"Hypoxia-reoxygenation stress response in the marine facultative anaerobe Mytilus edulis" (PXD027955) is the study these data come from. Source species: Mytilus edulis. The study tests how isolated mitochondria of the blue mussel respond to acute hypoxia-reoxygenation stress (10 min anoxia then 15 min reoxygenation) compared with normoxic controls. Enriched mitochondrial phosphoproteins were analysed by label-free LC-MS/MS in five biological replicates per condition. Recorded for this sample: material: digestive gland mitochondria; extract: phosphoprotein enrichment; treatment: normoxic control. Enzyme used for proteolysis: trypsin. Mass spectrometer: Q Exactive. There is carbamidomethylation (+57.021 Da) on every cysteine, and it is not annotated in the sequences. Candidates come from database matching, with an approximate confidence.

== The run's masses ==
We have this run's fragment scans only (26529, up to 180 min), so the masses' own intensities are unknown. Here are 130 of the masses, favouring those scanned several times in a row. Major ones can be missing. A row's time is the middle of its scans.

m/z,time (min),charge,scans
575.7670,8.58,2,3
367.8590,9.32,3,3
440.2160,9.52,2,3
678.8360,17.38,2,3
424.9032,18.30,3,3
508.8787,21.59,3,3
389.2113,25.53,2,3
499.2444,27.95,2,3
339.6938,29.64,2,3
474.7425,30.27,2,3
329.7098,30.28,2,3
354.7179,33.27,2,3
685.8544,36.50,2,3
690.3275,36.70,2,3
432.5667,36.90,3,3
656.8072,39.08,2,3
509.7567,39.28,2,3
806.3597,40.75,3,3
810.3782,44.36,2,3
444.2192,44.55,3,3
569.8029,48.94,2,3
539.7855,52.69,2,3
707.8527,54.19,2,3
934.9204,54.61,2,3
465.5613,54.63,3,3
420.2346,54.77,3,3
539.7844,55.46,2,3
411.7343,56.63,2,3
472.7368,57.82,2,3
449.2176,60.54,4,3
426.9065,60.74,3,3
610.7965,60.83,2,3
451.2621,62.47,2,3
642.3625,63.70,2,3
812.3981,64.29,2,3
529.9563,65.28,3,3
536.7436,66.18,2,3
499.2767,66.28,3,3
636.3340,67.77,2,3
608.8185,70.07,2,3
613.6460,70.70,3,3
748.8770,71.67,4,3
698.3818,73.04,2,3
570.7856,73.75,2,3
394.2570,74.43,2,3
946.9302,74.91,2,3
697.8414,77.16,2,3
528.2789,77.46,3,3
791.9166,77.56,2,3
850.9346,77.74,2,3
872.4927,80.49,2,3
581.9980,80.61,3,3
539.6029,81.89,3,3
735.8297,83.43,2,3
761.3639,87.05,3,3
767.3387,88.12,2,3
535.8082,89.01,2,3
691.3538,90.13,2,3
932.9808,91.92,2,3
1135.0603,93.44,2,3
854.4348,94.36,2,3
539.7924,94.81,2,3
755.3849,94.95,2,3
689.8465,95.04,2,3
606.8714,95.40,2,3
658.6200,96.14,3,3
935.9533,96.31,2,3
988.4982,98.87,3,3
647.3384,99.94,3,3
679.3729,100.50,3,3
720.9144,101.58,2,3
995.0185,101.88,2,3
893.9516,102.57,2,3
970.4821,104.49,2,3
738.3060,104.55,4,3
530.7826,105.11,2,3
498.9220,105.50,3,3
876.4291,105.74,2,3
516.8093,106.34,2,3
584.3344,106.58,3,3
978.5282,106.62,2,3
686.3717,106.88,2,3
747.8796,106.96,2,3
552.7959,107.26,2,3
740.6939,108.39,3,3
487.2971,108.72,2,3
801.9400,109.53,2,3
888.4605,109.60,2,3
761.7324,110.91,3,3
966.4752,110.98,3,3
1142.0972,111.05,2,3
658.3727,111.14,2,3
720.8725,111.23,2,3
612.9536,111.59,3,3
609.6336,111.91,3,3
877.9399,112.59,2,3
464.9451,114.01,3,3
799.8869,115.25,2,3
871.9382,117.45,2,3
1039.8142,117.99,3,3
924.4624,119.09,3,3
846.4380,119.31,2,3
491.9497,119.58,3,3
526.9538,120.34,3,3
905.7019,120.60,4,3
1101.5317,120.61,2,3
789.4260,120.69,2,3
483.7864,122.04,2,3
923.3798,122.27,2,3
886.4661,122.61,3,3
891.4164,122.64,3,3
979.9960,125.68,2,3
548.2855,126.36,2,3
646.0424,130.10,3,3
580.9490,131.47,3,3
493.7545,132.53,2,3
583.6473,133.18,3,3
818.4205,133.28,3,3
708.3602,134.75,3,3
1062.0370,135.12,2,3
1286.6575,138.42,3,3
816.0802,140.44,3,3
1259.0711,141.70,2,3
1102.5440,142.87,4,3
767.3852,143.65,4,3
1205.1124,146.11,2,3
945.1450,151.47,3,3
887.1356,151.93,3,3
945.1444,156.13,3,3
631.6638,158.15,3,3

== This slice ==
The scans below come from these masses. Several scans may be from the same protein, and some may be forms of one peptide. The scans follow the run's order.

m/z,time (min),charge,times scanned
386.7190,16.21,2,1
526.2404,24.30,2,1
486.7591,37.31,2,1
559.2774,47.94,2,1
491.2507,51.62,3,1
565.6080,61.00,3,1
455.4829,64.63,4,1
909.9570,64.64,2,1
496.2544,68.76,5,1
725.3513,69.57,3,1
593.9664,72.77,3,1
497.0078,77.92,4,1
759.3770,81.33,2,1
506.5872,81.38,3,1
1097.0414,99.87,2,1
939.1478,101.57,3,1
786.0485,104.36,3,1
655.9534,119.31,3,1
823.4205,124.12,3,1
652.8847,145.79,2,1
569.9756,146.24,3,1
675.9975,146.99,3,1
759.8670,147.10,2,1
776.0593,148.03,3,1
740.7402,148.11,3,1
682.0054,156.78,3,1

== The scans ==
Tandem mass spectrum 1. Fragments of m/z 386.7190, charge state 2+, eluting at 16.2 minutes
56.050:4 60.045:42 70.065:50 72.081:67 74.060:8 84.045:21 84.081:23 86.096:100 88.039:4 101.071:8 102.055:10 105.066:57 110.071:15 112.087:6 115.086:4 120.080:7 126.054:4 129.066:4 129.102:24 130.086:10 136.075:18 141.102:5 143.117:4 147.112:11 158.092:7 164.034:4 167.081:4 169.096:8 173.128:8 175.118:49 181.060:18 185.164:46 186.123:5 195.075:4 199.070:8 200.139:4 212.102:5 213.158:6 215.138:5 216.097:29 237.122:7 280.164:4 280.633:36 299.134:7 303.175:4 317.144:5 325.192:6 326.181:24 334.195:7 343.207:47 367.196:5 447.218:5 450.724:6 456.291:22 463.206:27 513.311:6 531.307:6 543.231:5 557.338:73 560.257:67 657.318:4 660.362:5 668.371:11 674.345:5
Marked peaks: y1 at 175.12 | y3 at 343.21 | y4 at 456.29 | y5 at 557.34 | b2 at 216.10 | b3 at 317.14 | y1-17 at 158.09 | y3-17 at 326.18 | y6-17 at 668.37 | y6-18(2+) at 334.20 | b2-17 at 199.07 | b3-18 at 299.13 | a1 at 60.05 | PA-28 internal at 141.10 | PA internal at 169.10 | TL internal at 215.14 | imm. P at 70.07 | imm. T at 74.06 | imm. Q-17 at 84.05 | imm. L/I at 86.10 | imm. Q at 101.07 | imm. R-17 at 112.09
Likeliest peptide: SQTLPAR, 0.95
Protein: Spectrin beta chain (MEDL_33066, A0A8S3SLQ4)

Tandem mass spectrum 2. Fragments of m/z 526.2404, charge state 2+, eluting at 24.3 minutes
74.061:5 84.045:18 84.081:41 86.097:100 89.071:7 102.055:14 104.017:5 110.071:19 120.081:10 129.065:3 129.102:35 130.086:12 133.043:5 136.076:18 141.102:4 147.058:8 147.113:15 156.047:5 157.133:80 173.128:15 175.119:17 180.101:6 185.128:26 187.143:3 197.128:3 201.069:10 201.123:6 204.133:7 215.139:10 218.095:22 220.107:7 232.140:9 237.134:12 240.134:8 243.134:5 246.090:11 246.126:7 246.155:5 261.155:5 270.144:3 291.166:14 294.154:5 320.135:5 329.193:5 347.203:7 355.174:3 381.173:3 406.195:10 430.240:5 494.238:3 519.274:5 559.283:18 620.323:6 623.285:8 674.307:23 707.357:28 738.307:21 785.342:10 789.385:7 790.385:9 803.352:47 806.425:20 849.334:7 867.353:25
Marked peaks: y1 at 175.12 | y2 at 246.16 | y3 at 347.20 | y4 at 494.24 | y5 at 623.29 | y6 at 738.31 | y7 at 867.35 | b2 at 185.13 | y3-18 at 329.19 | y4-64 at 430.24 | y5-64 at 559.28 | y6-64 at 674.31 | y7-64 at 803.35 | y7-18 at 849.33 | a2 at 157.13 | imm. T at 74.06 | imm. E-18 at 84.05 | imm. L/I at 86.10 | imm. E at 102.06
Likeliest peptide: ALEDEM[+15.9949]TAR, 0.99
Protein: Spectrin beta chain (MEDL_33066, A0A8S3SLQ4)

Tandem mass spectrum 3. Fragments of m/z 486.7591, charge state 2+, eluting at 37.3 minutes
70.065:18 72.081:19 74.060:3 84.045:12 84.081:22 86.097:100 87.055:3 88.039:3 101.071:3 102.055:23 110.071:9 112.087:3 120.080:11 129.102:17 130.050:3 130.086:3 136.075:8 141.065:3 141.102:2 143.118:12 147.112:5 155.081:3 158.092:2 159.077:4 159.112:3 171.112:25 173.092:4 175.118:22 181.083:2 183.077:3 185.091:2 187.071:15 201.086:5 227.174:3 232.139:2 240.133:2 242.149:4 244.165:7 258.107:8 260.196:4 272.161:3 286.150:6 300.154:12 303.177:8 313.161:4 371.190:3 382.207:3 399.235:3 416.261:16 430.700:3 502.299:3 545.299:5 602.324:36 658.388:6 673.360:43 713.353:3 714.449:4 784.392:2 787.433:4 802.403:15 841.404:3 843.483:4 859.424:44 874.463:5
Marked peaks: y1 at 175.12 | y2 at 303.18 | y3 at 416.26 | y4 at 545.30 | y5 at 602.32 | y6 at 673.36 | y7 at 802.40 | y8 at 859.42 | b2 at 171.11 | b3 at 300.15 | b4 at 371.19 | y1-17 at 158.09 | y2-17 at 286.15 | y3-17 at 399.24 | y7-18 at 784.39 | a2 at 143.12 | a3 at 272.16 | GE-28 internal at 159.08 | EA-28 internal at 173.09 | EA-18 internal at 183.08 | GE internal at 187.07 | EA internal at 201.09 | LQ internal at 242.15 | GEA internal at 258.11 | imm. E-18 at 84.05 | imm. L/I at 86.10 | imm. Q at 101.07 | imm. E at 102.06 | imm. R-17 at 112.09
Likeliest peptide: LGEAGELQR, 0.99
Protein: Spectrin beta chain (MEDL_33066, A0A8S3SLQ4)

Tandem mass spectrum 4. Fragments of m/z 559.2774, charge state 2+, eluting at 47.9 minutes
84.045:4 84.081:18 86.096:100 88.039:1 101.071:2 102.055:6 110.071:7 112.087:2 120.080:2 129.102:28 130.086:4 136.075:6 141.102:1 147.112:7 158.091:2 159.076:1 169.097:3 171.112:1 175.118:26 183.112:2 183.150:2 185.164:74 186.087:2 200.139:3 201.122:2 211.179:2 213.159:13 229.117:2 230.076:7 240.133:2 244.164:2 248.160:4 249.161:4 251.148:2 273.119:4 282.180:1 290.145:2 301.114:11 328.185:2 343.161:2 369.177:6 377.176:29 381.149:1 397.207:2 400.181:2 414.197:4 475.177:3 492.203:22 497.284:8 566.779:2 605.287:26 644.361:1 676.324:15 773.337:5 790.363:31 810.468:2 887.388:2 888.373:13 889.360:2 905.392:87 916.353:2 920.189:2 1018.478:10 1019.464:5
Marked peaks: y1 at 175.12 | y2 at 290.15 | y3 at 377.18 | y4 at 492.20 | y5 at 605.29 | y6 at 676.32 | y7 at 790.36 | y8 at 905.39 | y9 at 1018.48 | b2 at 213.16 | b3 at 328.19 | y1-17 at 158.09 | y2-17 at 273.12 | y4-17 at 475.18 | y7-17 at 773.34 | y8-18 at 887.39 | y8-17 at 888.37 | a2 at 185.16 | NA internal at 186.09 | ID-28 internal at 201.12 | ID internal at 229.12 | DN internal at 230.08 | DNA internal at 301.11 | IDN internal at 343.16 | IDNA internal at 414.20 | imm. L/I at 86.10 | imm. D at 88.04 | imm. R-17 at 112.09
Likeliest peptide: VIDNALDSDR, 0.99
Protein: Spectrin beta chain (MEDL_33066, A0A8S3SLQ4)

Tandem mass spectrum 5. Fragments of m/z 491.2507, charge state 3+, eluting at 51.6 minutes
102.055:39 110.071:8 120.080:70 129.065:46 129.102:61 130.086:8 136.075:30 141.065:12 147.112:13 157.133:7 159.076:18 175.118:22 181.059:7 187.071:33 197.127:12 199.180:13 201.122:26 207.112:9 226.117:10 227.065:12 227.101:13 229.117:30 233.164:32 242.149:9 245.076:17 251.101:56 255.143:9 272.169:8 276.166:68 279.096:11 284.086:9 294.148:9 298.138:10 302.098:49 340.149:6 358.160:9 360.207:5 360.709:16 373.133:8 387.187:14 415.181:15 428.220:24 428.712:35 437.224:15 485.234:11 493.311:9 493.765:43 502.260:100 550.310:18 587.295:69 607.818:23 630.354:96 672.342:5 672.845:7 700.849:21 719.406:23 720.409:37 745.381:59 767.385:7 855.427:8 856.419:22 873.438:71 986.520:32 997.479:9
Marked peaks: y1 at 175.12 | y2 at 276.17 | y4 at 502.26 | y5 at 630.35 | y6 at 745.38 | y7 at 873.44 | y7(2+) at 437.22 | y8 at 986.52 | y8(2+) at 493.77 | y9(2+) at 550.31 | y10(2+) at 607.82 | y11(2+) at 672.34 | y12(2+) at 700.85 | b2 at 129.07 | b4 at 373.13 | y4-17 at 485.23 | y7-18 at 855.43 | y7-17 at 856.42 | y7-18(2+) at 428.22 | y7-17(2+) at 428.71 | GE-28 internal at 159.08 | GE internal at 187.07 | DL-28 internal at 201.12 | ED-18 internal at 227.07 | PE internal at 227.10 | DL internal at 229.12 | LQ internal at 242.15 | ED internal at 245.08 | GED-18 internal at 284.09 | GED internal at 302.10 | EDL-18 internal at 340.15 | EDL internal at 358.16 | GEDL internal at 415.18 | imm. E at 102.06 | y11(2+) iso1 at 672.85
Likeliest peptide: AGEDLLQDKPETR, 0.99
Protein: Spectrin beta chain (MEDL_33066, A0A8S3SLQ4)

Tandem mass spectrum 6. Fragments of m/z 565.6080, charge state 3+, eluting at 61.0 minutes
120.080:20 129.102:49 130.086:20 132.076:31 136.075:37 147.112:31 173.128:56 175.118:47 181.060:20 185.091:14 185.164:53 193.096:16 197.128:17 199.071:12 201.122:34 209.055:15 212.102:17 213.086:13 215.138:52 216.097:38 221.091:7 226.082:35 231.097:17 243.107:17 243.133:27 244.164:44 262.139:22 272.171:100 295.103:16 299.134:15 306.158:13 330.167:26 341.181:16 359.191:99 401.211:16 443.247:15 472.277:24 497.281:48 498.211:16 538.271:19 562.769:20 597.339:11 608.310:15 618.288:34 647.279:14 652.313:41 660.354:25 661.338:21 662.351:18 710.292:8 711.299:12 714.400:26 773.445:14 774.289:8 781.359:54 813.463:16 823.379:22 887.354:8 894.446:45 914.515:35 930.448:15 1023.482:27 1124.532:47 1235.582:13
Marked peaks: y1 at 175.12 | y2 at 272.17 | y3 at 401.21 | y4 at 538.27 | y5 at 652.31 | y6 at 781.36 | y7 at 894.45 | y8 at 1023.48 | y9 at 1124.53 | y9(2+) at 562.77 | b2 at 243.11 | y10-17(2+) at 618.29 | b2-17 at 226.08
Likeliest peptide: NQSLQTEIENHEPR, 0.99
Protein: Spectrin beta chain (MEDL_33066, A0A8S3SLQ4)

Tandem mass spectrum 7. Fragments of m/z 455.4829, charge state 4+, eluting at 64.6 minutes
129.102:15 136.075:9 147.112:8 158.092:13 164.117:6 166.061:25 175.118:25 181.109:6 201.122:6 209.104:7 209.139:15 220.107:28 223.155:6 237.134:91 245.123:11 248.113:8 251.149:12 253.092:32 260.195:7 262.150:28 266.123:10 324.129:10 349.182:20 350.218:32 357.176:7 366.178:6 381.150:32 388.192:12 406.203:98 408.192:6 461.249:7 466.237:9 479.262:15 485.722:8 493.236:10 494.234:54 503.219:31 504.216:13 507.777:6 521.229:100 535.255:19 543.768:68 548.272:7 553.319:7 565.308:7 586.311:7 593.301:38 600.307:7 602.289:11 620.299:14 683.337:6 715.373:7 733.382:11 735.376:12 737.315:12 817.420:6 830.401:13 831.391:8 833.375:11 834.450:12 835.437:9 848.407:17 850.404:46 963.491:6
Marked peaks: y1 at 175.12 | y2 at 262.15 | y3 at 349.18 | y4 at 406.20 | y5 at 521.23 | y6 at 620.30 | y7 at 733.38 | y8 at 848.41 | y9(2+) at 493.24 | b2 at 237.13 | b3 at 350.22 | b4 at 479.26 | b5 at 593.30 | b8 at 834.45 | b10(2+) at 543.77 | b11(2+) at 600.31 | y1-17 at 158.09 | y2-17 at 245.12 | y4-18 at 388.19 | y5-18 at 503.22 | y6-18 at 602.29 | y7-18 at 715.37 | y8-18 at 830.40 | b4-18 at 461.25 | b8-17 at 817.42 | b10-17(2+) at 535.26 | a2 at 209.14 | a5 at 565.31 | AH-28 internal at 181.11 | AH internal at 209.10 | HL-28 internal at 223.16 | HL internal at 251.15 | HD internal at 253.09 | GAH internal at 266.12 | AHD internal at 324.13 | LEN internal at 357.18 | HDI internal at 366.18 | GAHD internal at 381.15 | HLEN internal at 494.23
Likeliest peptide: VHLENLGAHDIVDGSSR, 0.99
Protein: Spectrin beta chain (MEDL_33066, A0A8S3SLQ4)

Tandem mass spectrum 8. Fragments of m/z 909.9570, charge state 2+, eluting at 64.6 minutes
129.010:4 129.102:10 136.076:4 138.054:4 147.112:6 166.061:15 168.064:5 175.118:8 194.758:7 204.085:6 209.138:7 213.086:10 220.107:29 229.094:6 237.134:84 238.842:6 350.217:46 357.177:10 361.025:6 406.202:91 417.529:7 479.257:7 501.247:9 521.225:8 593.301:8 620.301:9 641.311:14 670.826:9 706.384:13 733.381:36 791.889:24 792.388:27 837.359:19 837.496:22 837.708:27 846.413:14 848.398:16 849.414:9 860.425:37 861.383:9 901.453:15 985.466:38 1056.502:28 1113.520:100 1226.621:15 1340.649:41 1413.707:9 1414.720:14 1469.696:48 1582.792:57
The same neutral mass as scan 7, at another charge and at about the same time. The peaks in common include scan 7's b4, b5, y1, y4, y5, y6, y7 and y8.
Marked peaks: y1 at 175.12 | y4 at 406.20 | y5 at 521.23 | y6 at 620.30 | y7 at 733.38 | y8 at 848.40 | y9 at 985.47 | y10 at 1056.50 | y11 at 1113.52 | y12 at 1226.62 | y13 at 1340.65 | y13(2+) at 670.83 | y14 at 1469.70 | y15 at 1582.79 | y15(2+) at 791.89 | y16(2+) at 860.43 | b2 at 237.13 | b3 at 350.22 | b4 at 479.26 | b5 at 593.30 | b6 at 706.38 | b13 at 1413.71 | a2 at 209.14 | p-17(2+) at 901.45 | LEN internal at 357.18 | y15(2+) iso1 at 792.39 | b13 iso1 at 1414.72
Likeliest peptide: VHLENLGAHDIVDGSSR, 0.99
Protein: Spectrin beta chain (MEDL_33066, A0A8S3SLQ4)

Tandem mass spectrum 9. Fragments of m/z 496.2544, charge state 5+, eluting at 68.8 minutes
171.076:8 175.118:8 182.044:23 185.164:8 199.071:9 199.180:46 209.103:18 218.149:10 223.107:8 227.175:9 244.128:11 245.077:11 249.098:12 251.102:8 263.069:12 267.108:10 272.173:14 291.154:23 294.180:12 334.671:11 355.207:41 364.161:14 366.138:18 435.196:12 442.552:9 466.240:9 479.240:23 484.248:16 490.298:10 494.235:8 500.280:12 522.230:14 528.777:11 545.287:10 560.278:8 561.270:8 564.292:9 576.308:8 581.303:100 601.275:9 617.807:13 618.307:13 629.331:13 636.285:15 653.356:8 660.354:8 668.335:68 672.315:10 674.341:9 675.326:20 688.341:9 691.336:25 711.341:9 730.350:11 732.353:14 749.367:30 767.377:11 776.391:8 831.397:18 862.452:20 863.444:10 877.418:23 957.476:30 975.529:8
Marked peaks: y2 at 218.15 | y3 at 355.21 | y4 at 484.25 | y5 at 581.30 | y5(2+) at 291.15 | y6 at 668.34 | y6(2+) at 334.67 | y7 at 831.40 | b2 at 227.18 | b7 at 862.45 | b8 at 975.53 | y4-18 at 466.24 | a2 at 199.18 | PEH internal at 364.16 | PEHA internal at 435.20
Likeliest peptide: LLNQHQQLKDEIDAYSPEHAK, 0.99
Protein: Spectrin beta chain (MEDL_33066, A0A8S3SLQ4)

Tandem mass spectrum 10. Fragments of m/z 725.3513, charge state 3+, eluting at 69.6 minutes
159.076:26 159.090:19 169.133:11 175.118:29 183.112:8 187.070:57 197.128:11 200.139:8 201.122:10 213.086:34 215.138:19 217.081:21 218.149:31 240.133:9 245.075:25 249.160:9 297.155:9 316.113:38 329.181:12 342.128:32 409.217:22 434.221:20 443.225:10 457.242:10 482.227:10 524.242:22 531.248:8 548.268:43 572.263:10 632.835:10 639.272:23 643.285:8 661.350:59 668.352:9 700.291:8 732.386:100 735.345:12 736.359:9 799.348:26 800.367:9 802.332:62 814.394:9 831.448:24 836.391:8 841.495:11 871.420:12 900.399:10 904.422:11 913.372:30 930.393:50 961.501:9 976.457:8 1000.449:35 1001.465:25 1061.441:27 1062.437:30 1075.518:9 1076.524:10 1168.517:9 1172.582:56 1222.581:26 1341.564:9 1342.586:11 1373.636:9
Marked peaks: y2 at 218.15 | y4 at 434.22 | y5 at 548.27 | y6 at 661.35 | y7 at 732.39 | y8 at 831.45 | y10 at 1075.52 | y11 at 1172.58 | b2 at 187.07 | b3 at 316.11 | b8 at 800.37 | b9 at 871.42 | b10 at 1000.45 | b13 at 1341.56 | y2-18 at 200.14 | y2-17 at 201.12 | y3-18 at 329.18 | y5-17 at 531.25 | b18-18(2+) at 904.42 | a2 at 159.08 | PD internal at 213.09 | SE internal at 217.08 | DE internal at 245.08 | EPD internal at 342.13 | y10 iso1 at 1076.52
Likeliest peptide: ADELDGAKAEPDEVALNSEAK with an M+2 precursor, 0.99
Protein: Spectrin beta chain (MEDL_33066, A0A8S3SLQ4)

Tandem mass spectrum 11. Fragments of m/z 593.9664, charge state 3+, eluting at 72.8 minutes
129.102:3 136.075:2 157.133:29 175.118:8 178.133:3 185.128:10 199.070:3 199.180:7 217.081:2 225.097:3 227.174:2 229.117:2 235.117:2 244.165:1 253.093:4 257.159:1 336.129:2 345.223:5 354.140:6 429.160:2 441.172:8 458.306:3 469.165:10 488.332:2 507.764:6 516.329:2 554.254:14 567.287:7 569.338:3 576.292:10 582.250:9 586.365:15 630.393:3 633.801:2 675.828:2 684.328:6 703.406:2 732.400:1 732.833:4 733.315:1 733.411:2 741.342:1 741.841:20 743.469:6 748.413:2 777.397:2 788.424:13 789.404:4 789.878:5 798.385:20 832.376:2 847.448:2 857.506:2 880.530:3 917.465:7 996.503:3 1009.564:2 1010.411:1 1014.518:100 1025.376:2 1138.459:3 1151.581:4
Marked peaks: y1 at 175.12 | y3 at 345.22 | y4 at 458.31 | y5 at 586.37 | y7 at 788.42 | y8 at 917.47 | y9 at 1014.52 | y9(2+) at 507.76 | y10 at 1151.58 | y10(2+) at 576.29 | y11(2+) at 633.80 | y12(2+) at 684.33 | y13(2+) at 741.84 | y14(2+) at 798.39 | b2 at 185.13 | y2-17 at 257.16 | y5-17 at 569.34 | y9-18 at 996.50 | y10-18(2+) at 567.29 | y13-18(2+) at 732.83 | y14-17(2+) at 789.88 | a2 at 157.13 | DT-18 internal at 199.07 | LI-28 internal at 199.18 | DT internal at 217.08 | DH-28 internal at 225.10 | LI internal at 227.17 | ID internal at 229.12 | HP internal at 235.12 | DH internal at 253.09 | TDH-18 internal at 336.13 | TDH internal at 354.14 | PESD internal at 429.16 | DTDH internal at 469.17
Likeliest peptide: ALIDTDHPESDQIAVR, 0.99
Protein: Spectrin beta chain (MEDL_33066, A0A8S3SLQ4)

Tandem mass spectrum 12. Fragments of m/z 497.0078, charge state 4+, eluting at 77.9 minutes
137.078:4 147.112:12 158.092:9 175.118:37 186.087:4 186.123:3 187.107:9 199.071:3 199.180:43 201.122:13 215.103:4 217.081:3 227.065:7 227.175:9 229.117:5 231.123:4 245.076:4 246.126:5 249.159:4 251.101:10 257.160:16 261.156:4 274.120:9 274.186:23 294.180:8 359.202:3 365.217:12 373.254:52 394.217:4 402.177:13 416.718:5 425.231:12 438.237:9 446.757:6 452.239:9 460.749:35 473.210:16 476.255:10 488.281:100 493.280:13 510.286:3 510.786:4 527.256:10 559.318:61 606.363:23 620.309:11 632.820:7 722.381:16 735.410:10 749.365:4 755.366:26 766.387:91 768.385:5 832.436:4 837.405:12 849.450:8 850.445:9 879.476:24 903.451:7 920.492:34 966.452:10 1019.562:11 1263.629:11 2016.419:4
Marked peaks: y1 at 175.12 | y2 at 274.19 | y3 at 373.25 | y4 at 488.28 | y5 at 559.32 | y6 at 722.38 | y7 at 837.41 | y8 at 966.45 | b3 at 394.22 | b4 at 493.28 | b5 at 606.36 | b6 at 735.41 | b7 at 849.45 | b7(2+) at 425.23 | b8 at 920.49 | b8(2+) at 460.75 | b9 at 1019.56 | b9(2+) at 510.29 | b11 at 1263.63 | b13(2+) at 749.37 | y1-17 at 158.09 | y2-17 at 257.16 | b4-17 at 476.26 | b6-18(2+) at 359.20 | b7-17 at 832.44 | b7-17(2+) at 416.72 | b8-17(2+) at 452.24 | NA internal at 186.09 | DV-28 internal at 187.11 | VE-28 internal at 201.12 | DV internal at 215.10 | ED-28 internal at 217.08 | ED-18 internal at 227.07 | VE internal at 229.12 | ED internal at 245.08
Likeliest peptide: KHQVLENAVEDYADVVR, 0.99
Protein: Spectrin beta chain (MEDL_33066, A0A8S3SLQ4)

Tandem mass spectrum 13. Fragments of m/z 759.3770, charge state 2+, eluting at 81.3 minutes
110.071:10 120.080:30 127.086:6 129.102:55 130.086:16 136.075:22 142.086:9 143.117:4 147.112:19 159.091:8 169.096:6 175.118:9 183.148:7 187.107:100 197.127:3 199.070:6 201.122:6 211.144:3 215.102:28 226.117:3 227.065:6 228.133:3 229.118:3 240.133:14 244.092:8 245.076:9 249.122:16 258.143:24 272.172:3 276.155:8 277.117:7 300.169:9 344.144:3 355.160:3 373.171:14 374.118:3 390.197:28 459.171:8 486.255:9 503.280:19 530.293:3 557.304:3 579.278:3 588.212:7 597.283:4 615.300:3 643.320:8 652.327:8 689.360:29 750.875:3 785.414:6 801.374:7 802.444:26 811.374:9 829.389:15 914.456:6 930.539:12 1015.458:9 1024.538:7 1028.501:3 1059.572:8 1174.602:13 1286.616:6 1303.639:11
Marked peaks: y1 at 147.11 | y2 at 276.16 | y3 at 390.20 | y4 at 503.28 | y5 at 689.36 | y6 at 802.44 | y7 at 930.54 | y8 at 1059.57 | y8(2+) at 530.29 | y9 at 1174.60 | y10 at 1303.64 | y10(2+) at 652.33 | b2 at 215.10 | b3 at 344.14 | b4 at 459.17 | b5 at 588.21 | b7 at 829.39 | y1-18 at 129.10 | y1-17 at 130.09 | y2-18 at 258.14 | y3-17 at 373.17 | y4-17 at 486.26 | y6-17 at 785.41 | y10-17 at 1286.62 | y10-18(2+) at 643.32 | b7-18 at 811.37 | a2 at 187.11 | VE-28 internal at 201.12 | ED-18 internal at 227.07 | IN internal at 228.13 | VE internal at 229.12 | NE internal at 244.09 | ED internal at 245.08 | LW internal at 300.17 | EDE internal at 374.12 | EKLW internal at 557.30 | imm. W at 159.09
Likeliest peptide: DVEDEKLWINEK, 0.99
Protein: Spectrin beta chain (MEDL_33066, A0A8S3SLQ4)

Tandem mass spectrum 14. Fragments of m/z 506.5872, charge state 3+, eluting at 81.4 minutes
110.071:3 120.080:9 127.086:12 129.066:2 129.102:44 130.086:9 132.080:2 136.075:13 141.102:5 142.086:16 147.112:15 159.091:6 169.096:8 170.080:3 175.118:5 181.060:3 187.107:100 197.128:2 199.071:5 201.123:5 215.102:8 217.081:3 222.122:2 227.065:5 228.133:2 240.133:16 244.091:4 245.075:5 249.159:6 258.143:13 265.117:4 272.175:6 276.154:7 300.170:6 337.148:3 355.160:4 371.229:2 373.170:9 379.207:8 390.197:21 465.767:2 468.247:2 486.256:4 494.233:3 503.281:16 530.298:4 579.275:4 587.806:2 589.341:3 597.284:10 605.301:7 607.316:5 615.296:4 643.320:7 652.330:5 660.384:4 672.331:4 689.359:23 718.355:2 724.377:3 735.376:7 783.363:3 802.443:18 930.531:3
Same neutral mass as scan 13, in a different charge state and at about the same time. The peaks in common include that scan's y2, y3, y4, y5, y6, y7, y8(2+) and y10(2+).
Marked peaks: y1 at 147.11 | y2 at 276.15 | y3 at 390.20 | y4 at 503.28 | y5 at 689.36 | y6 at 802.44 | y7 at 930.53 | y7(2+) at 465.77 | y8(2+) at 530.30 | y9(2+) at 587.81 | y10(2+) at 652.33 | y11(3+) at 468.25 | b2 at 215.10 | y1-18 at 129.10 | y1-17 at 130.09 | y2-18 at 258.14 | y3-17 at 373.17 | y4-17 at 486.26 | y5-17 at 672.33 | y10-18(2+) at 643.32 | a2 at 187.11 | ED-28 internal at 217.08 | ED-18 internal at 227.07 | IN internal at 228.13 | NE internal at 244.09 | ED internal at 245.08 | LW-28 internal at 272.18 | LW internal at 300.17 | EKL internal at 371.23 | imm. W at 159.09
Likeliest peptide: DVEDEKLWINEK, 0.99
Protein: Spectrin beta chain (MEDL_33066, A0A8S3SLQ4)

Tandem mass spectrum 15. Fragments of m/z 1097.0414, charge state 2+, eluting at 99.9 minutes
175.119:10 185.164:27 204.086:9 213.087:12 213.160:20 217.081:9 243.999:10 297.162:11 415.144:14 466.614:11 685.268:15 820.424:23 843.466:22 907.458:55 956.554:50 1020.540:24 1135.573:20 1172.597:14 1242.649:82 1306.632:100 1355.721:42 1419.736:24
Marked peaks: y1 at 175.12 | y7 at 820.42 | y8 at 907.46 | y9 at 1020.54 | y10 at 1135.57 | y12 at 1306.63 | y13 at 1419.74 | b2 at 213.16 | y8-64 at 843.47 | y13-64 at 1355.72 | a2 at 185.16 | ES internal at 217.08
Likeliest peptide: VIESTDELGNDLSGVM[+15.9949]TLQR, 0.90
Protein: Spectrin beta chain (MEDL_33066, A0A8S3SLQ4)

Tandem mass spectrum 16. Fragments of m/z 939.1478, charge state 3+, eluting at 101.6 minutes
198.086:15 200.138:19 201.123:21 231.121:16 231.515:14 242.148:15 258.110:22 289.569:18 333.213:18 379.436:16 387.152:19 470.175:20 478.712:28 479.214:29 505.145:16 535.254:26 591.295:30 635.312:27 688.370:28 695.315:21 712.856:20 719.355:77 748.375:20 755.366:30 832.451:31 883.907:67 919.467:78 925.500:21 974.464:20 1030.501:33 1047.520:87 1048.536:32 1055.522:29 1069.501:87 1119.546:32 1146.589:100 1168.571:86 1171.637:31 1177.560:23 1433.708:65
Marked peaks: y3 at 333.21 | y5 at 591.30 | y6 at 719.36 | y8 at 919.47 | y9 at 1047.52 | y10 at 1146.59 | b8(2+) at 478.71 | b9 at 1069.50 | b9(2+) at 535.25 | b10 at 1168.57 | b11(2+) at 635.31 | b19(2+) at 1048.54 | y9-17 at 1030.50 | VT internal at 201.12 | IQ internal at 242.15 | QE internal at 258.11 | QEE internal at 387.15 | b8(2+) iso1 at 479.21
Likeliest peptide: KHANFENDLVTLGTQVQSIQEESVK with an M+1 precursor, 0.85 or KHANFENDLVTLGTQ[+0.9840]VQSIQEESVK, 0.10
The extra dalton could be deamidation or an isotope peak.
Protein: Spectrin beta chain (MEDL_33066, A0A8S3SLQ4)

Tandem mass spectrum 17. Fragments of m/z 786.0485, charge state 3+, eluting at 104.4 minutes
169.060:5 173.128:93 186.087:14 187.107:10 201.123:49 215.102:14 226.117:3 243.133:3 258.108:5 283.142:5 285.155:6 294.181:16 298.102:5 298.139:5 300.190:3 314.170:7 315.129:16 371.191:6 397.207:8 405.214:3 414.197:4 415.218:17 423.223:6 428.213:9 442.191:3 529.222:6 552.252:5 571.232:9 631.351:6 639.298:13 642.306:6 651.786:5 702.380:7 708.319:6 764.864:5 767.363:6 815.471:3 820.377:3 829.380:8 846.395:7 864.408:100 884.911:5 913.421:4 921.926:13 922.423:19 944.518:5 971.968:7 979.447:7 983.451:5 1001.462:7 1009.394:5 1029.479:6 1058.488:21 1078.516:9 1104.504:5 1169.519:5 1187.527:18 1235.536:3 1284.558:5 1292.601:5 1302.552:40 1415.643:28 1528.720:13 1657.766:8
Marked peaks: y2 at 294.18 | y3 at 423.22 | y5 at 639.30 | y6 at 767.36 | y7 at 864.41 | y8 at 1001.46 | y9 at 1058.49 | y10 at 1187.53 | y11 at 1302.55 | y11(2+) at 651.79 | y12 at 1415.64 | y12(2+) at 708.32 | y13 at 1528.72 | y13(2+) at 764.86 | y14 at 1657.77 | y14(2+) at 829.38 | y16(2+) at 921.93 | y19(2+) at 1078.52 | b2 at 201.12 | b3 at 300.19 | b4 at 415.22 | y3-18 at 405.21 | y7-18 at 846.40 | y8-18 at 983.45 | y10-18 at 1169.52 | y11-18 at 1284.56 | y14-18(2+) at 820.38 | y15-17(2+) at 884.91 | y16-17(2+) at 913.42 | b4-18 at 397.21 | a2 at 173.13 | GQ internal at 186.09 | VD-28 internal at 187.11 | VD internal at 215.10 | PQ internal at 226.12 | EL internal at 243.13 | QE internal at 258.11 | VGQ internal at 285.16 | VVD internal at 314.17 | GQE internal at 315.13 | QEL internal at 371.19 | VGQE internal at 414.20 | GQEL internal at 428.21 | PQSE internal at 442.19 | PQSEE internal at 571.23 | y16(2+) iso1 at 922.42
Likeliest peptide: TVVDVGQELIDEGHPQSEEFK, 0.99
Protein: Spectrin beta chain (MEDL_33066, A0A8S3SLQ4)

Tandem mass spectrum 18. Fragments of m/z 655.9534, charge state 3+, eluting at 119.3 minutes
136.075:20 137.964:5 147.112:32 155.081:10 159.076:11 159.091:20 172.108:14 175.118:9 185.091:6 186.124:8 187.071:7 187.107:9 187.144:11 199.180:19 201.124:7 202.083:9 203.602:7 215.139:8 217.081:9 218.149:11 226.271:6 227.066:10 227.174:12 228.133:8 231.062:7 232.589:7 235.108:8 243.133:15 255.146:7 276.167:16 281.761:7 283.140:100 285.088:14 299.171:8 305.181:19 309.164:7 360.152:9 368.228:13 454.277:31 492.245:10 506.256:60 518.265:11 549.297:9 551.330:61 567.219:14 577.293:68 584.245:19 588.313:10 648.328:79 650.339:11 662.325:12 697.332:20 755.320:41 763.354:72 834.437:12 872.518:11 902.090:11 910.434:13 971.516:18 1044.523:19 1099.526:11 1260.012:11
Marked peaks: y1 at 147.11 | y2 at 218.15 | y3 at 305.18 | y5 at 506.26 | y6 at 577.29 | y7 at 648.33 | y8 at 763.35 | y9 at 910.43 | b5 at 584.25 | b6 at 697.33 | y2-17 at 201.12 | b5-17 at 567.22 | PGQ internal at 283.14 | GQI internal at 299.17 | ASNS internal at 360.15 | imm. W at 159.09
Likeliest peptide: WDPGQIEDDFDAASNSAK, 0.99
Protein: Spectrin beta chain (MEDL_33066, A0A8S3SLQ4)

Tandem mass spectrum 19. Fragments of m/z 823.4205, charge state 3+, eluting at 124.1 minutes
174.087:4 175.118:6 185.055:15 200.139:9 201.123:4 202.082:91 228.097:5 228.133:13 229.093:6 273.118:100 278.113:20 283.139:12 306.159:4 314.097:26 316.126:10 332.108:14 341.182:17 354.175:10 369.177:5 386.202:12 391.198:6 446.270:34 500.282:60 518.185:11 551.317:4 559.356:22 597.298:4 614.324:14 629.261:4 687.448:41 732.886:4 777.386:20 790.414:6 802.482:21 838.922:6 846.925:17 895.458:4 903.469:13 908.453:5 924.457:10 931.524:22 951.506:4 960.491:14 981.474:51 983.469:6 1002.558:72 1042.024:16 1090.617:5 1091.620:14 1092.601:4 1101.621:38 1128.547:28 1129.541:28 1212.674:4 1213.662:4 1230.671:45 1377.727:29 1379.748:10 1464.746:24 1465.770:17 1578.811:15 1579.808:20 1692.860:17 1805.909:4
Marked peaks: y1 at 175.12 | y4 at 446.27 | y5 at 559.36 | y6 at 687.45 | y7 at 802.48 | y8 at 931.52 | y9 at 1002.56 | y10 at 1101.62 | y10(2+) at 551.32 | y11 at 1230.67 | y12 at 1377.73 | y13 at 1464.75 | y13(2+) at 732.89 | y14 at 1578.81 | y15 at 1692.86 | y15(2+) at 846.93 | y16 at 1805.91 | y16(2+) at 903.47 | y17(2+) at 960.49 | y18(2+) at 1042.02 | b2 at 202.08 | b3 at 273.12 | b4 at 386.20 | y11-18 at 1212.67 | b2-17 at 185.06 | b4-17 at 369.18 | a2 at 174.09 | NL-28 internal at 200.14 | NL internal at 228.13 | NN internal at 229.09 | YN internal at 278.11 | NNS internal at 316.13 | LYN internal at 391.20 | y14 iso1 at 1579.81
Likeliest peptide: SNALYNLNNSFEVAEDKLGLTR, 0.99
Protein: Spectrin beta chain (MEDL_33066, A0A8S3SLQ4)
Likely interfering peptide: DSEWFGFYNPGQAK, charge 2, m/z 823.37; its peaks: b3 at 332.11 | y5 at 500.28 | b4 at 518.19 | y6 at 614.32 | y7 at 777.39 | y8 at 924.46 | y9 at 981.47 | y10 at 1128.55

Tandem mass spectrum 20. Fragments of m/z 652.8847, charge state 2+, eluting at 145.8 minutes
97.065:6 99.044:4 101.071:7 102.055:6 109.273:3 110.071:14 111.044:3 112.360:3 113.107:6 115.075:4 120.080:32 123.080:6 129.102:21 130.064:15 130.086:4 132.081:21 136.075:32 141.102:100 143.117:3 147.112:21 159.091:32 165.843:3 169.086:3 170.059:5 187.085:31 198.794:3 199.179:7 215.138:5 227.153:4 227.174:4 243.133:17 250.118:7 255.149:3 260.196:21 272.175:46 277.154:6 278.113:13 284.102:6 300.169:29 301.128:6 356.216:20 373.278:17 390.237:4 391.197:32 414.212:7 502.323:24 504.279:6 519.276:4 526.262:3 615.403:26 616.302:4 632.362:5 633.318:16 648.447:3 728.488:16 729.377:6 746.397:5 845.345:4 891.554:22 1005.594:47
Marked peaks: y1 at 147.11 | y2 at 260.20 | y3 at 373.28 | y4 at 502.32 | y5 at 615.40 | y6 at 728.49 | y7 at 891.55 | y8 at 1005.59 | b2 at 300.17 | b3 at 414.21 | y1-18 at 129.10 | y1-17 at 130.09 | a2 at 272.18 | LI-28 internal at 199.18 | IE-28 internal at 215.14 | LI internal at 227.17 | IE internal at 243.13 | NY-28 internal at 250.12 | YL internal at 277.15 | NY internal at 278.11 | WN internal at 301.13 | LIE internal at 356.22 | YLI internal at 390.24 | NYL internal at 391.20 | NYLI internal at 504.28 | YLIE internal at 519.28 | imm. E at 102.06 | imm. Y at 136.08 | imm. W at 159.09
Likeliest peptide: LWNYLIELLK, 0.99
Protein: Spectrin beta chain (MEDL_33066, A0A8S3SLQ4)

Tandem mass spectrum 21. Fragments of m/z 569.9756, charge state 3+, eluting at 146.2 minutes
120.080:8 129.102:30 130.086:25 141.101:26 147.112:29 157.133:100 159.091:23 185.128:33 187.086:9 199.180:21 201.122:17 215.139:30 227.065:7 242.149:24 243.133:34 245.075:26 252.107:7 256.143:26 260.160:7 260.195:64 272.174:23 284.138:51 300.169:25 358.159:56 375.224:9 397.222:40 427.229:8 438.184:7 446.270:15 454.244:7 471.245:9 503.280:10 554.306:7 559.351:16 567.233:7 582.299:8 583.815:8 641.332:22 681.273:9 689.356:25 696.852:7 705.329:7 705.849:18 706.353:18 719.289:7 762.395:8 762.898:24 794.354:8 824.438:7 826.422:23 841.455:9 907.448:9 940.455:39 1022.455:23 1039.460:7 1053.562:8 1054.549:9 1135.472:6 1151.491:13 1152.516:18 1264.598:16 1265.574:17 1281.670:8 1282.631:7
Marked peaks: y1 at 147.11 | y2 at 260.20 | y3 at 375.22 | y4 at 503.28 | y5 at 689.36 | y6 at 826.42 | y7 at 940.46 | y8 at 1053.56 | y9(2+) at 583.82 | y10 at 1281.67 | y10(2+) at 641.33 | y11(2+) at 705.85 | y12(2+) at 762.40 | b2 at 185.13 | y1-18 at 129.10 | y1-17 at 130.09 | y11-18(2+) at 696.85 | a2 at 157.13 | IED internal at 358.16 | NHW internal at 438.18 | LIED internal at 471.25 | HWQD internal at 567.23 | imm. W at 159.09 | y11(2+) iso1 at 706.35
Likeliest peptide: ALIEDLLNHWQDLK, 0.99
Protein: Spectrin beta chain (MEDL_33066, A0A8S3SLQ4)

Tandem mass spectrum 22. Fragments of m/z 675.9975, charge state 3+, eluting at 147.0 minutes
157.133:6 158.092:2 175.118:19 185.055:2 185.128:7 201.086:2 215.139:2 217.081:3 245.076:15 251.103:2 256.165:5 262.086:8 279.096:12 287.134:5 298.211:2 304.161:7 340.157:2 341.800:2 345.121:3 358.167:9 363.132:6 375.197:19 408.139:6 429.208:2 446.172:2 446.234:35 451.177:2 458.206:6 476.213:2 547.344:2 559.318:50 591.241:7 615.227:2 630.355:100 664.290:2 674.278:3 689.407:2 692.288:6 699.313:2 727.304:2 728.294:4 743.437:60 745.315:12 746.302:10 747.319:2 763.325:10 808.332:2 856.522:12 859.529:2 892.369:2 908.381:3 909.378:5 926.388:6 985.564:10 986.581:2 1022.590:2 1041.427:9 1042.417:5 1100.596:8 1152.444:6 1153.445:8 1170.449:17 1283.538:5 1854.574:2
Marked peaks: y1 at 175.12 | y2 at 304.16 | y3 at 375.20 | y4 at 446.23 | y5 at 559.32 | y6 at 630.36 | y7 at 743.44 | y8 at 856.52 | y9 at 985.56 | y10 at 1100.60 | b2 at 262.09 | b3 at 363.13 | b4 at 476.21 | b5 at 591.24 | b6 at 692.29 | b7 at 763.33 | b8 at 926.39 | b10 at 1170.45 | b11 at 1283.54 | y1-17 at 158.09 | y2-17 at 287.13 | y3-17 at 358.17 | y4-17 at 429.21 | b3-18 at 345.12 | b4-18 at 458.21 | b6-18 at 674.28 | b7-18 at 745.32 | b7-17 at 746.30 | b8-18 at 908.38 | b10-18 at 1152.44 | a6 at 664.29 | IA-28 internal at 157.13 | IA internal at 185.13 | AE internal at 201.09 | TL internal at 215.14 | DT internal at 217.08 | DE internal at 245.08 | YD-28 internal at 251.10 | ALA internal at 256.17 | YD internal at 279.10 | LIA internal at 298.21 | YDE internal at 408.14 | b10-18 iso1 at 1153.45
Likeliest peptide: M[+15.9949]NTLDTAYDELIALAAER, 0.99
Protein: Spectrin beta chain (MEDL_33066, A0A8S3SLQ4)

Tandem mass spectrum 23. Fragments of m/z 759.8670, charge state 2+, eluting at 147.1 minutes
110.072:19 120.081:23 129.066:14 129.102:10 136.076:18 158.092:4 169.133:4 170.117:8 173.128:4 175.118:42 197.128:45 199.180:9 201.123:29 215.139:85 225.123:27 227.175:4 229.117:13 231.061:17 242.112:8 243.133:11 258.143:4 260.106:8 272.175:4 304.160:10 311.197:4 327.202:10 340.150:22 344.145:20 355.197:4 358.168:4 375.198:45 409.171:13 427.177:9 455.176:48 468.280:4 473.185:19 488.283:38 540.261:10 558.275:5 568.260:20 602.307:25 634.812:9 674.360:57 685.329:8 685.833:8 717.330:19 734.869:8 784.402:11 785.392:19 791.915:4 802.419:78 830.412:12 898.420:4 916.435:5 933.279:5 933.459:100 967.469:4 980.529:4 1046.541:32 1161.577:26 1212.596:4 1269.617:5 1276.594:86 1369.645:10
Marked peaks: y1 at 175.12 | y2 at 304.16 | y3 at 375.20 | y4 at 488.28 | y5 at 674.36 | y6 at 802.42 | y7 at 933.46 | y8 at 1046.54 | y9 at 1161.58 | y10 at 1276.59 | b2 at 243.13 | b4 at 473.19 | y1-17 at 158.09 | y6-18 at 784.40 | y6-17 at 785.39 | y7-17 at 916.44 | b2-18 at 225.12 | b3-18 at 340.15 | b4-18 at 455.18 | b5-18 at 568.26 | a2 at 215.14 | ID-28 internal at 201.12 | ID internal at 229.12 | DD internal at 231.06 | MQ internal at 260.11 | IDD internal at 344.15
Likeliest peptide: EIDDLMQWIAER, 0.99
Protein: Spectrin beta chain (MEDL_33066, A0A8S3SLQ4)

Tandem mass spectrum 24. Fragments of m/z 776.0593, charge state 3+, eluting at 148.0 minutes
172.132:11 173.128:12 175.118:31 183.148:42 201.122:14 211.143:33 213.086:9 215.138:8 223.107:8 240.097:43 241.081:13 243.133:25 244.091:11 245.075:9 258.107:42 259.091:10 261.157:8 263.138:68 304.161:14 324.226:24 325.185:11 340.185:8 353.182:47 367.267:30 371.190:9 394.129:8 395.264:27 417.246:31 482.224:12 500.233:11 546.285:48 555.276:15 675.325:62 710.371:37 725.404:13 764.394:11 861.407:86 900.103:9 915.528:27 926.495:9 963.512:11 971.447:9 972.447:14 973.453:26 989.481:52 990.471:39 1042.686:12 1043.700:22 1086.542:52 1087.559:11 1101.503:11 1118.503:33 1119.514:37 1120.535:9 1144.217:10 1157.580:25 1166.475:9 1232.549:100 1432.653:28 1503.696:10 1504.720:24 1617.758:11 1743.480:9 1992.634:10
Marked peaks: y1 at 175.12 | y2 at 304.16 | y3 at 417.25 | y4 at 546.29 | y5 at 675.33 | y6 at 861.41 | y8 at 1118.50 | y9 at 1232.55 | y11 at 1432.65 | y12 at 1503.70 | b2 at 258.11 | b3 at 371.19 | b4 at 500.23 | b6 at 710.37 | y7-18 at 971.45 | y7-17 at 972.45 | b2-18 at 240.10 | b2-17 at 241.08 | b3-18 at 353.18 | b4-18 at 482.22 | b9-18 at 963.51 | SL-28 internal at 173.13 | PI-28 internal at 183.15 | SL internal at 201.12 | PI internal at 211.14 | IE-28 internal at 215.14 | IE internal at 243.13 | NE internal at 244.09 | EE internal at 259.09 | PIL internal at 324.23 | IEP internal at 340.19 | PILA internal at 395.26 | y8 iso1 at 1119.51
Likeliest peptide: EQIEPILASLNEQWEELER, 0.99
Protein: Spectrin beta chain (MEDL_33066, A0A8S3SLQ4)

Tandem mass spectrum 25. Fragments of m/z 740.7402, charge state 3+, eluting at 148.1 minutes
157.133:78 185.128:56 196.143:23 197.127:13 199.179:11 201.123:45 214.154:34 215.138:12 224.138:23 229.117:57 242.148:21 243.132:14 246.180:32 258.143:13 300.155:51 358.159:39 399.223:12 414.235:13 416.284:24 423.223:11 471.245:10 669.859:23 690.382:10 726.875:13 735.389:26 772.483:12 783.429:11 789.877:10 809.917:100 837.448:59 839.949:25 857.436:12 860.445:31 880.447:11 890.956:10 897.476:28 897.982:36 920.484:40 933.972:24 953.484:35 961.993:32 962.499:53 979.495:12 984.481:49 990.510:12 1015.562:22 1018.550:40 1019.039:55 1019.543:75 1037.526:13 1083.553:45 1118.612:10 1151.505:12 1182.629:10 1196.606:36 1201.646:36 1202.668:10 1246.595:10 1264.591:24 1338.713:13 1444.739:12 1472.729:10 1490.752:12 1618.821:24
Compared with scan 21, the neutral mass is about 512.29 Da heavier. Recurring here: scan 21's b2. Shifted by that mass, divided by the ion's charge: that scan's y2 to 772.48 (y7 here), y4 to 1015.56 (y9 here), y5 to 1201.65 (y10 here), y6 to 1338.71 (y11 here), y9(2+) to 839.95 (y14(2+) here).
Marked peaks: y2 at 246.18 | y4 at 416.28 | y7 at 772.48 | y9 at 1015.56 | y10 at 1201.65 | y11 at 1338.71 | y11(2+) at 669.86 | y12(2+) at 726.88 | y13(2+) at 783.43 | y14(2+) at 839.95 | y15(2+) at 897.48 | y16(2+) at 961.99 | y17(2+) at 1018.55 | b2 at 185.13 | b9 at 1019.54 | b18(2+) at 1037.53 | y16-17(2+) at 953.48 | b17-17(2+) at 979.50 | a2 at 157.13 | IED internal at 358.16 | KDAV internal at 414.24 | LIED internal at 471.25 | y15(2+) iso1 at 897.98 | y16(2+) iso1 at 962.50
Likeliest peptide: ALIEDLLNHWQDLKDAVVK, 0.99
Protein: Spectrin beta chain (MEDL_33066, A0A8S3SLQ4)

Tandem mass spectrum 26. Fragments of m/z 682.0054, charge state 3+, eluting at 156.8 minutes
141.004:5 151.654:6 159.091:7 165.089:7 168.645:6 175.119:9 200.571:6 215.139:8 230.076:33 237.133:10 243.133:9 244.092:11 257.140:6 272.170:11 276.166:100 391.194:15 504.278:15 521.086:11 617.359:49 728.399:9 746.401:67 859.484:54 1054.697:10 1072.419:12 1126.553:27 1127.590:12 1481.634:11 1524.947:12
Marked peaks: y1 at 175.12 | y2 at 276.17 | y3 at 391.19 | y4 at 504.28 | y5 at 617.36 | y6 at 746.40 | y7 at 859.48 | b2 at 230.08 | b9 at 1072.42 | y6-18 at 728.40 | LE-28 internal at 215.14 | LE internal at 243.13 | NE internal at 244.09 | imm. W at 159.09
Likeliest peptide: DNLNEAWNDLLELIDTR, 0.99
Protein: Spectrin beta chain (MEDL_33066, A0A8S3SLQ4)

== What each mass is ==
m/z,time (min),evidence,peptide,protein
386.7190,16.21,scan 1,SQTLPAR,Spectrin beta chain (A0A8S3SLQ4)
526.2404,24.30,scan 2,ALEDEM[+15.9949]TAR,Spectrin beta chain (A0A8S3SLQ4)
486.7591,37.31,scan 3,LGEAGELQR,Spectrin beta chain (A0A8S3SLQ4)
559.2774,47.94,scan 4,VIDNALDSDR,Spectrin beta chain (A0A8S3SLQ4)
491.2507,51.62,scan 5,AGEDLLQDKPETR,Spectrin beta chain (A0A8S3SLQ4)
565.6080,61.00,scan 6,NQSLQTEIENHEPR,Spectrin beta chain (A0A8S3SLQ4)
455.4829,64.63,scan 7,VHLENLGAHDIVDGSSR,Spectrin beta chain (A0A8S3SLQ4)
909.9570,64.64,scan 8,VHLENLGAHDIVDGSSR,Spectrin beta chain (A0A8S3SLQ4)
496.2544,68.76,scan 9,LLNQHQQLKDEIDAYSPEHAK,Spectrin beta chain (A0A8S3SLQ4)
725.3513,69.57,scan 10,ADELDGAKAEPDEVALNSEAK with an M+2 precursor,Spectrin beta chain (A0A8S3SLQ4)
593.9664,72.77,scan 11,ALIDTDHPESDQIAVR,Spectrin beta chain (A0A8S3SLQ4)
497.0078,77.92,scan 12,KHQVLENAVEDYADVVR,Spectrin beta chain (A0A8S3SLQ4)
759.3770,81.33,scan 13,DVEDEKLWINEK,Spectrin beta chain (A0A8S3SLQ4)
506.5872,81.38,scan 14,DVEDEKLWINEK,Spectrin beta chain (A0A8S3SLQ4)
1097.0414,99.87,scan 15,VIESTDELGNDLSGVM[+15.9949]TLQR,Spectrin beta chain (A0A8S3SLQ4)
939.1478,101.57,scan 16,KHANFENDLVTLGTQVQSIQEESVK with an M+1 precursor,Spectrin beta chain (A0A8S3SLQ4)
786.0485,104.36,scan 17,TVVDVGQELIDEGHPQSEEFK,Spectrin beta chain (A0A8S3SLQ4)
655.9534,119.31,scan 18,WDPGQIEDDFDAASNSAK,Spectrin beta chain (A0A8S3SLQ4)
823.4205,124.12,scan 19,SNALYNLNNSFEVAEDKLGLTR,Spectrin beta chain (A0A8S3SLQ4)
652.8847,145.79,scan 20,LWNYLIELLK,Spectrin beta chain (A0A8S3SLQ4)
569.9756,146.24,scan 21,ALIEDLLNHWQDLK,Spectrin beta chain (A0A8S3SLQ4)
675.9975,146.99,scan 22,M[+15.9949]NTLDTAYDELIALAAER,Spectrin beta chain (A0A8S3SLQ4)
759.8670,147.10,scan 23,EIDDLMQWIAER,Spectrin beta chain (A0A8S3SLQ4)
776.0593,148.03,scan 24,EQIEPILASLNEQWEELER,Spectrin beta chain (A0A8S3SLQ4)
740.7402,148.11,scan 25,ALIEDLLNHWQDLKDAVVK,Spectrin beta chain (A0A8S3SLQ4)
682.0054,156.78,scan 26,DNLNEAWNDLLELIDTR,Spectrin beta chain (A0A8S3SLQ4)

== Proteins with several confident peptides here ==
- Scans 1, 2, 3, 4, 5, 6, 7, 8, 9, 10, 11, 12, 13, 14, 15, 16, 17, 18, 19, 20, 21, 22, 23, 24, 25 and 26: 24 peptides of Spectrin beta chain (MEDL_33066, A0A8S3SLQ4). These scans cover residues 15-32, 122-138, 176-197, 241-250, 457-466, 565-582, 634-642, 887-906, 968-976, 1010-1030, 1246-1277, 1404-1415, 1438-1451, 1454-1493, 1543-1559, 1567-1582, 1616-1627, 1691-1707, 1755-1779, 2058-2078 and 2297-2303 of its 2323 residues.